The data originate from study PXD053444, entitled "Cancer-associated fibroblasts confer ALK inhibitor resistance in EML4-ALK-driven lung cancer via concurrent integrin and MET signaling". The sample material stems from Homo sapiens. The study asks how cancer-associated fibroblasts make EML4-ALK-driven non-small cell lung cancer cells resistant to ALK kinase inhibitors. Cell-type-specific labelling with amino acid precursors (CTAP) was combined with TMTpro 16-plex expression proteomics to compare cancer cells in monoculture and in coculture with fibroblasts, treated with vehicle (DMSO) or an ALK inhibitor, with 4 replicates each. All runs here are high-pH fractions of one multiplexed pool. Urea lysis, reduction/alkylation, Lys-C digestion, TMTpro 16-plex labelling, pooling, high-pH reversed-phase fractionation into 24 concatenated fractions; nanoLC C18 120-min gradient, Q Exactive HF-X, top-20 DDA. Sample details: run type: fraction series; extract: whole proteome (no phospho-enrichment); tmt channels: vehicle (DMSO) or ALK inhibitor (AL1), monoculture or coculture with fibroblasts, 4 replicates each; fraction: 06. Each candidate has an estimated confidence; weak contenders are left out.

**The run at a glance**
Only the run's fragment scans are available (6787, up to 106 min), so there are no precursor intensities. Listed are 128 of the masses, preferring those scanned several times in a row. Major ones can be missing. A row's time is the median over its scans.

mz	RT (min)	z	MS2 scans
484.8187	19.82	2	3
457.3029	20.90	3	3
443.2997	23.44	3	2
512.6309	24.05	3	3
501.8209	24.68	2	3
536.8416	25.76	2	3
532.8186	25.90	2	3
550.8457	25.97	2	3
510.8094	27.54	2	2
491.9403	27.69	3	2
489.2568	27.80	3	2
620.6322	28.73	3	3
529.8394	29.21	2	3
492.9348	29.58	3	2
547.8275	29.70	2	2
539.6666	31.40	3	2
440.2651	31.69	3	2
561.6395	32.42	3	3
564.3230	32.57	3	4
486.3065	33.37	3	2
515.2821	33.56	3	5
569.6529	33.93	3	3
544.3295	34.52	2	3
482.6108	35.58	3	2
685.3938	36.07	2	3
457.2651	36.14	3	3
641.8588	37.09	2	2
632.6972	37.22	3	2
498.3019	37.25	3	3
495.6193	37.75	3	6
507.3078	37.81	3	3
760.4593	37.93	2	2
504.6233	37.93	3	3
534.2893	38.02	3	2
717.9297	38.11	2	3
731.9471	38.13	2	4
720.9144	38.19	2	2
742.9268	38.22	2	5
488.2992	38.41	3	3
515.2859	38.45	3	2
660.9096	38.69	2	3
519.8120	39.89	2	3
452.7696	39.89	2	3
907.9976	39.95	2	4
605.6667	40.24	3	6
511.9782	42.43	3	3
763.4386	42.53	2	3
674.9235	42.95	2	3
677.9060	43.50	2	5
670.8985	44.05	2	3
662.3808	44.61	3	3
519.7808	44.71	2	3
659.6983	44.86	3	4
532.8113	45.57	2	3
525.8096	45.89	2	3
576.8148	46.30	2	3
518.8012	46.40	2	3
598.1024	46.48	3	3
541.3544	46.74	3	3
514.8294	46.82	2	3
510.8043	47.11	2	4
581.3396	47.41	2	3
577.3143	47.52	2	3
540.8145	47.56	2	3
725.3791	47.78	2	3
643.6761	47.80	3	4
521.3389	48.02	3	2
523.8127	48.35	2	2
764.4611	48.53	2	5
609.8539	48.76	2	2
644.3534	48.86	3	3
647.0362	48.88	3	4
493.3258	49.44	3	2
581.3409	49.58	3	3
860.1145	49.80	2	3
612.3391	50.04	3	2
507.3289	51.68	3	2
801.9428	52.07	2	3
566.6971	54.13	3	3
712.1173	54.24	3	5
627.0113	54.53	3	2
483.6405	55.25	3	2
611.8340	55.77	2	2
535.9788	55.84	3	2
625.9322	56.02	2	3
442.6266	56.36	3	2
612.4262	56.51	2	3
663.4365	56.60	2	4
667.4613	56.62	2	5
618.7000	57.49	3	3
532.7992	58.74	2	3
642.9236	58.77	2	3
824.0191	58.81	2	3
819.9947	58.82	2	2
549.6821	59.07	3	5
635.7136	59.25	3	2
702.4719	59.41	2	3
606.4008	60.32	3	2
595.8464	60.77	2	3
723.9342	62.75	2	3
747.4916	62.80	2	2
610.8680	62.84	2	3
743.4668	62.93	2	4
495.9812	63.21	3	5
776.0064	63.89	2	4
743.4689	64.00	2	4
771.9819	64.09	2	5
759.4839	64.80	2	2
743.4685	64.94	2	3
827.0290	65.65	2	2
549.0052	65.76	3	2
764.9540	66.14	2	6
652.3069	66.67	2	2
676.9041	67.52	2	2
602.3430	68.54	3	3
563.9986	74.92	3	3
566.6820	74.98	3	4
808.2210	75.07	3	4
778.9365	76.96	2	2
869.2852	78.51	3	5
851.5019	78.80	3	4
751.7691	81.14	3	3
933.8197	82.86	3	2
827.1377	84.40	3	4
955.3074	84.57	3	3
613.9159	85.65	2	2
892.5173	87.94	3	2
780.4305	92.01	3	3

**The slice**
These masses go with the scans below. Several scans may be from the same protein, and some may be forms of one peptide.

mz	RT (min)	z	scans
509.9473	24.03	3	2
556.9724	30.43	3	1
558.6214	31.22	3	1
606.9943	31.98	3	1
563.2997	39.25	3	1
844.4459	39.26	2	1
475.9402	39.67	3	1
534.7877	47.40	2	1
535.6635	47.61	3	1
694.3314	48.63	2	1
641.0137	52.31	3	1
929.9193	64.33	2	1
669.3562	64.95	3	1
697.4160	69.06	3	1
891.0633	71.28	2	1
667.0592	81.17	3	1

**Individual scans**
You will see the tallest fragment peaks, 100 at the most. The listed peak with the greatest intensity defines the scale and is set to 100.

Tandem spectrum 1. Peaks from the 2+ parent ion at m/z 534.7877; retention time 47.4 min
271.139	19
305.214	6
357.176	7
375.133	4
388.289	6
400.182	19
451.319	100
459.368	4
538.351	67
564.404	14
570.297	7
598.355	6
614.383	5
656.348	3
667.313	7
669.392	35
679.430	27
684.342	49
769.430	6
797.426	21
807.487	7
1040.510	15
Peak labels: y1 +K(tmtpro) (451.319), y2 +M(ox) (598.355), y3 +A (669.392), b4 (400.182), whole tag (305.214)
Peptide matches:
1. (ac)-NSGVAM(ox)K(tmtpro)	0.50
Source protein: Colorectal mutant cancer protein (MCC, P23508), if the peptide is right

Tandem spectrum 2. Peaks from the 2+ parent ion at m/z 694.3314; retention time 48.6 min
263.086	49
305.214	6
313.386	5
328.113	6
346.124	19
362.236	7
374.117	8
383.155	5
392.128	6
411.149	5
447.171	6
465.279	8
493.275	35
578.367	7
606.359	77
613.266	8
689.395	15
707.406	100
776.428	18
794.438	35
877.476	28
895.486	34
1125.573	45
Peak labels: y2 +DE (263.086), y3 +E (392.128), b1 +(tmtpro)-G (362.236), b2 +M (493.275), b3 +L (606.359), b4 +T (707.406), b5 +S (794.438), b6 +T (895.486), b8 +TE (1125.573), y3-H2O (374.117), b4-H2O (689.395), b5-H2O (776.428), b6-H2O (877.476), a2 (465.279), a3 (578.367), internal-TED-H2O (328.113), internal-TED (346.124), internal-TTED (447.171), whole tag (305.214)
Peptide matches:
1. (tmtpro)-GMLTSTTEDE	0.99
Source protein: Phosphatidate cytidylyltransferase 2 (CDS2, O95674)

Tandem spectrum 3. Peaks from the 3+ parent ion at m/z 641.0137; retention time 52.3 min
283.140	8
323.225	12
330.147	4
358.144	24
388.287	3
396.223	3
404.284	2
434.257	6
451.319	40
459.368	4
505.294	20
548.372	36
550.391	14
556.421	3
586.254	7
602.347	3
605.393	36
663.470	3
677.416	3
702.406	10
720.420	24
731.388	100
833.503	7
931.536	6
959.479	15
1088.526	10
Peak labels: y1 +K(tmtpro) (451.319), y2 +P (548.372), y3 +G (605.393), y4 +D (720.420), y5 +L (833.503), b1 +(tmtpro)-E (434.257), b2 +A (505.294), b3 +P (602.347), b4 +E (731.388), b6 +PM (959.479), b7 +E (1088.526), y4-H2O (702.406), internal-EPM (358.144), internal-PMELD (586.254)
Peptide matches:
1. (tmtpro)-EAPEPMELDGPK(tmtpro)	0.99
Source protein: Signal transducer and activator of transcription 1-alpha/beta (STAT1, P42224)

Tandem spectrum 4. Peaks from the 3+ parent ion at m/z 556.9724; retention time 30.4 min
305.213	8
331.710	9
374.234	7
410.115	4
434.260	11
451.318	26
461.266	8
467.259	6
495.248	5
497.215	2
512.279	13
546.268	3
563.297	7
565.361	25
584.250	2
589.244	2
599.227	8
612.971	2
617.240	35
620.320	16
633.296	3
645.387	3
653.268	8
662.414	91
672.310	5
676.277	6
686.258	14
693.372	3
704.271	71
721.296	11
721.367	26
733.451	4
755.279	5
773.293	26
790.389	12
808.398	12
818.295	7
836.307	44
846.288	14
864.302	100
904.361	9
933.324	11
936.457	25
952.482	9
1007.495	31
Peak labels: y1 +K(tmtpro) (451.318), y2 +N (565.361), y3 +P (662.414), y3++ (331.710), y4 +A (733.451), b1 +(tmtpro)-E (434.260), b2 +E (563.297), b3 +G (620.320), b4 +T (721.367), b5 +S (808.398), b6 +Q (936.457), b7 +A (1007.495), y3-NH3 (645.387), b5-H2O (790.389), a4 (693.372), whole tag (305.213)
Peptide matches:
1. (tmtpro)-EEGTSQAPNK(tmtpro)	0.99
Source protein: Zinc transporter ZIP13 (SLC39A13, Q96H72)

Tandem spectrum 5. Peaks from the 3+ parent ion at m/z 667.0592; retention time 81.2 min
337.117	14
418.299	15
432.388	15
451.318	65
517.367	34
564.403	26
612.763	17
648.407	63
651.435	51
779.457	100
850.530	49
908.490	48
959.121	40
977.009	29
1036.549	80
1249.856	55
Peak labels: y1 +K(tmtpro) (451.318), y2 +L (564.403), y3 +S (651.435), y5 +AQ (850.530), b1 +(tmtpro)-L (418.299), b2 +V (517.367), b3 +M (648.407), b5 +ME (908.490), b6 +Q (1036.549)
Peptide matches:
1. (tmtpro)-LVMMEQIAQSLK(tmtpro)	0.99
Source protein: Conserved oligomeric Golgi complex subunit 3 (COG3, Q96JB2)

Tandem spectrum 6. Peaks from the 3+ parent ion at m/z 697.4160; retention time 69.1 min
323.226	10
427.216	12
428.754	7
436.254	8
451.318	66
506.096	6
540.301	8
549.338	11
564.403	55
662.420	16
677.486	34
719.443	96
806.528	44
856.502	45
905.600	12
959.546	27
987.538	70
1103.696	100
Peak labels: y1 +K(tmtpro) (451.318), y2 +L (564.403), y3 +L (677.486), y4 +E (806.528), y5 +V (905.600), y7 +PT (1103.696), b1 +(tmtpro)-M (436.254), b2 +L (549.338), b3 +L (662.420), b4 +G (719.443), b5 +H (856.502), b5++ (428.754), b6 +M (987.538), a6 (959.546), internal-PTVE (427.216), internal-PTVEL (540.301)
Peptide matches:
1. (tmtpro)-MLLGHMPTVELLK(tmtpro)	0.99
Source protein: PCI domain-containing protein 2 (PCID2, Q5JVF3)

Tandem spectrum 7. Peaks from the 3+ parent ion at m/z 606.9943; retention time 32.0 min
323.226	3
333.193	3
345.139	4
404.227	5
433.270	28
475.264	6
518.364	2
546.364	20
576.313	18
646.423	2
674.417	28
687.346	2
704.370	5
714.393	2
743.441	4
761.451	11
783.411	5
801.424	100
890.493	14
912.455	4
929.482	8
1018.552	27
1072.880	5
Peak labels: y3 +ARS (333.193), y4 +A (404.227), y5 +A (475.264), y6 +T (576.313), y7 +Q (704.370), y8 +P (801.424), y9 +Q (929.482), b1 +(tmtpro)-Q (433.270), b2 +L (546.364), b3 +Q (674.417), b4 +S (761.451), b5 +E (890.493), b6 +Q (1018.552), y7-NH3 (687.346), y8-H2O (783.411), y9-NH3 (912.455), b4-H2O (743.441), a2 (518.364), a3 (646.423), internal-QSE (345.139)
Peptide matches:
1. (tmtpro)-QLQSEQPQTAAARS	0.99
Source protein: V-type proton ATPase subunit H (ATP6V1H, Q9UI12)

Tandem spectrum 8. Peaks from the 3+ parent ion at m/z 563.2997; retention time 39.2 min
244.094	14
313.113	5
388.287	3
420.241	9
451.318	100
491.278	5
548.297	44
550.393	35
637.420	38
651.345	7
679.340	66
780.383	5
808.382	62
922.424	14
Peak labels: y1 +K(tmtpro) (451.318), y2 +V (550.393), y3 +S (637.420), b1 +(tmtpro)-D (420.241), b2 +A (491.278), b3 +G (548.297), b4 +M (679.340), b5 +E (808.382), b6 +N (922.424), a4 (651.345), a5 (780.383), internal-EN (244.094)
Peptide matches:
1. (tmtpro)-DAGMENESVK(tmtpro)	0.99
Source protein: Leucine zipper protein 1 (LUZP1, Q86V48)

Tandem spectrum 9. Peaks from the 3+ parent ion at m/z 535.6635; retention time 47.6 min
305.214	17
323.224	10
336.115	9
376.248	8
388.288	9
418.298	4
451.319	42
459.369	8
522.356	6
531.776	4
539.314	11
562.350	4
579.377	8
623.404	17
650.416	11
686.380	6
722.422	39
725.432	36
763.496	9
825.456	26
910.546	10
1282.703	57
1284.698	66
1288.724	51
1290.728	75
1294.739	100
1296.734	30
Peak labels: y1 +K(tmtpro) (451.319), y2 +Q (579.377), y3 +A (650.416), y4 +L (763.496), b1 +(tmtpro)-A (376.248), b2 +Y (539.314), b3 +F (686.380), y2-NH3 (562.350), b4-NH3 (825.456), whole tag (305.214)
Peptide matches:
1. (tmtpro)-AYFRLAQK(tmtpro)	0.99
Source protein: DnaJ homolog subfamily C member 13 (DNAJC13, O75165)

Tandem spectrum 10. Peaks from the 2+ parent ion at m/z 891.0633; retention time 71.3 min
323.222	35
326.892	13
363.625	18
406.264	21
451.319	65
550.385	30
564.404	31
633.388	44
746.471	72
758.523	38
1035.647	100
Peak labels: y1 +K(tmtpro) (451.319), y2 +L (564.404), y6 (1035.647), b1 +(tmtpro)-T (406.264), b4 +VAG (633.388), b5 +I (746.471)
Peptide matches:
1. (tmtpro)-TVAGIPNFILK(tmtpro)	0.90
Source protein: Focadhesin (FOCAD, Q5VW36)

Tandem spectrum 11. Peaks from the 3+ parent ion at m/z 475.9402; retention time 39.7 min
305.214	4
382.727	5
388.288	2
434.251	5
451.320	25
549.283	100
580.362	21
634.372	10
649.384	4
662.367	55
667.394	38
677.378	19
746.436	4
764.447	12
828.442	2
Peak labels: y1 +K(tmtpro) (451.320), y2 +E (580.362), y3 +S (667.394), y4 +P (764.447), y4++ (382.727), b2 +(tmtpro)-ED (549.283), b3 +I (662.367), y3-H2O (649.384), y4-H2O (746.436), b5-H2O (828.442), a3 (634.372), whole tag (305.214)
Peptide matches:
1. (tmtpro)-EDIPSEK(tmtpro)	0.99
Source protein: Astrocytic phosphoprotein PEA-15 (PEA15, Q15121)

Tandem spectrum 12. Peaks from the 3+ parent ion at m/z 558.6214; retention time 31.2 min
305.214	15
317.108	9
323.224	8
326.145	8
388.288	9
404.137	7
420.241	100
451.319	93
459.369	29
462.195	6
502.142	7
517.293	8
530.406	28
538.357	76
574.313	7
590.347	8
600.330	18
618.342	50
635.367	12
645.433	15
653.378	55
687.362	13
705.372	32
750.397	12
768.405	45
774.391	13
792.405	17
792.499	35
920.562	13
Peak labels: y1 +K(tmtpro) (451.319), y3 +DS (653.378), y4 +D (768.405), b1 +(tmtpro)-D (420.241), b2 +P (517.293), b3 +T (618.342), b4 +S (705.372), b5 +S (792.405), y3-H2O (635.367), y4-H2O (750.397), b3-H2O (600.330), b4-H2O (687.362), b5-H2O (774.391), a3 (590.347), internal-SND (317.108), whole tag (305.214)
Peptide matches:
1. (tmtpro)-DPTSSNDDSK(tmtpro)	0.99
Source protein: CCR4-NOT transcription complex subunit 2 (CNOT2, Q9NZN8)

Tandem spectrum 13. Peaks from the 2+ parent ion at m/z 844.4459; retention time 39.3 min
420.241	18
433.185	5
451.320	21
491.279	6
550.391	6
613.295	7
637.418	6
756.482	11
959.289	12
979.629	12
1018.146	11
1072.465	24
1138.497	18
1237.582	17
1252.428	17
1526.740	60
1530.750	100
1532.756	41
The same neutral mass as scan 8, in a different charge state and at about the same time. The peaks in common include that scan's b1, b2, y1, y2 and y3.
Peak labels: y1 +K(tmtpro) (451.320), y2 +V (550.391), y3 +S (637.418), b1 +(tmtpro)-D (420.241), b2 +A (491.279), b8 (1138.497), b9 +V (1237.582)
Peptide matches:
1. (tmtpro)-DAGMENESVK(tmtpro)	0.99
Source protein: Leucine zipper protein 1 (LUZP1, Q86V48)

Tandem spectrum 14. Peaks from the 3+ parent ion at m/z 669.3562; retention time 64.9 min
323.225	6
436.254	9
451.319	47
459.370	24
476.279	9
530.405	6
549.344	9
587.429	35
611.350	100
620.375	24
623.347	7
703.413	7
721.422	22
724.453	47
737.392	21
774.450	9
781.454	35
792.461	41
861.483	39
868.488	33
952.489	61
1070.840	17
Peak labels: y1 +K(tmtpro) (451.319), y2 +C(cam) (611.350), y4 +GL (781.454), y5 +S (868.488), b1 +(tmtpro)-M (436.254), b3 +LA (620.375), b4 +T (721.422), b5 +A (792.461), b6 +C(cam) (952.489), b4-H2O (703.413), b5-H2O (774.450)
Peptide matches:
1. (tmtpro)-MLATAC(cam)WSGLC(cam)K(tmtpro)	0.99
Source protein: U4/U6 small nuclear ribonucleoprotein Prp4 (PRPF4, O43172)

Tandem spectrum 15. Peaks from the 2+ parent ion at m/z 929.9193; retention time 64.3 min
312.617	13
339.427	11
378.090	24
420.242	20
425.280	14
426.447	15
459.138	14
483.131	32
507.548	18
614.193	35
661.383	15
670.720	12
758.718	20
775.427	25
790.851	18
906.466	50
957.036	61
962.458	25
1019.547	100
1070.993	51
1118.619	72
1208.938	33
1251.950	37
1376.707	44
Peak labels: y4 (483.131), b1 +(tmtpro)-D (420.242), b3 +IQ (661.383), b4 +N (775.427), b5 +M (906.466), b6 +I (1019.547), b7 +V (1118.619), b9 +EE (1376.707), internal-C(cam)GC(cam) (378.090)
Peptide matches:
1. (tmtpro)-DIQNMIVEEC(cam)GC(cam)S	0.99
Source protein: Inhibin beta A chain (INHBA, P08476)

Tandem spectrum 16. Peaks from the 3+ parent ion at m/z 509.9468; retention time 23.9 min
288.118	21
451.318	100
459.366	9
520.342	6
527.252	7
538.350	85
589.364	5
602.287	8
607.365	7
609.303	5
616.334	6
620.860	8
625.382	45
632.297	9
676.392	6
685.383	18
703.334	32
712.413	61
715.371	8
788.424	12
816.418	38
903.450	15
Peak labels: y1 +K(tmtpro) (451.318), y2 +S (538.350), y3 +S (625.382), y4 +S (712.413), y9++ (620.860), y10++ +E (685.383), b3 +TGE (288.118), b6 +TSR (632.297), b7 +A (703.334), b8 +L (816.418), b9 +S (903.450), y2-H2O (520.342), a8 (788.424)
Peptide matches:
1. TGETSRALSSSK(tmtpro)	0.99
Source protein: Activated RNA polymerase II transcriptional coactivator p15 (SUB1, P53999)

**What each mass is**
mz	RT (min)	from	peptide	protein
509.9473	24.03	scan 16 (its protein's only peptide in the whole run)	TGETSRALSSSK(tmtpro)	SUB1 (rests on one peptide)
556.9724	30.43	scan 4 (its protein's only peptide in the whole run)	(tmtpro)-EEGTSQAPNK(tmtpro)	SLC39A13 (rests on one peptide)
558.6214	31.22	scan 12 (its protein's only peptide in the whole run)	(tmtpro)-DPTSSNDDSK(tmtpro)	CNOT2 (rests on one peptide)
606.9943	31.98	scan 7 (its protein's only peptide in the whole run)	(tmtpro)-QLQSEQPQTAAARS	ATP6V1H (rests on one peptide)
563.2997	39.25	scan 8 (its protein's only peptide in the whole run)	(tmtpro)-DAGMENESVK(tmtpro)	LUZP1 (rests on one peptide)
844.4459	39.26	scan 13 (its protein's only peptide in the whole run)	(tmtpro)-DAGMENESVK(tmtpro)	LUZP1 (rests on one peptide)
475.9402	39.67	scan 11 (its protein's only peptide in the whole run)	(tmtpro)-EDIPSEK(tmtpro)	PEA15 (rests on one peptide)
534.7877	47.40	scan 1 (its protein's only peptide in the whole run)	(ac)-NSGVAM(ox)K(tmtpro) (uncertain)	MCC, if the peptide is right (rests on one peptide)
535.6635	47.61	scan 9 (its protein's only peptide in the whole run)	(tmtpro)-AYFRLAQK(tmtpro)	DNAJC13 (rests on one peptide)
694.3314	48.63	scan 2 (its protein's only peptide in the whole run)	(tmtpro)-GMLTSTTEDE	CDS2 (rests on one peptide)
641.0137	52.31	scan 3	(tmtpro)-EAPEPMELDGPK(tmtpro)	STAT1
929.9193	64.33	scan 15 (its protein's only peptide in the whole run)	(tmtpro)-DIQNMIVEEC(cam)GC(cam)S	INHBA (rests on one peptide)
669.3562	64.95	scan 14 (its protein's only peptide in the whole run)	(tmtpro)-MLATAC(cam)WSGLC(cam)K(tmtpro)	PRPF4 (rests on one peptide)
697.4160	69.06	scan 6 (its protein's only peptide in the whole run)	(tmtpro)-MLLGHMPTVELLK(tmtpro)	PCID2 (rests on one peptide)
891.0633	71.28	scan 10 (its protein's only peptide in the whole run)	(tmtpro)-TVAGIPNFILK(tmtpro)	FOCAD (rests on one peptide)
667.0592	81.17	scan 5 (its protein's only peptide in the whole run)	(tmtpro)-LVMMEQIAQSLK(tmtpro)	COG3 (rests on one peptide)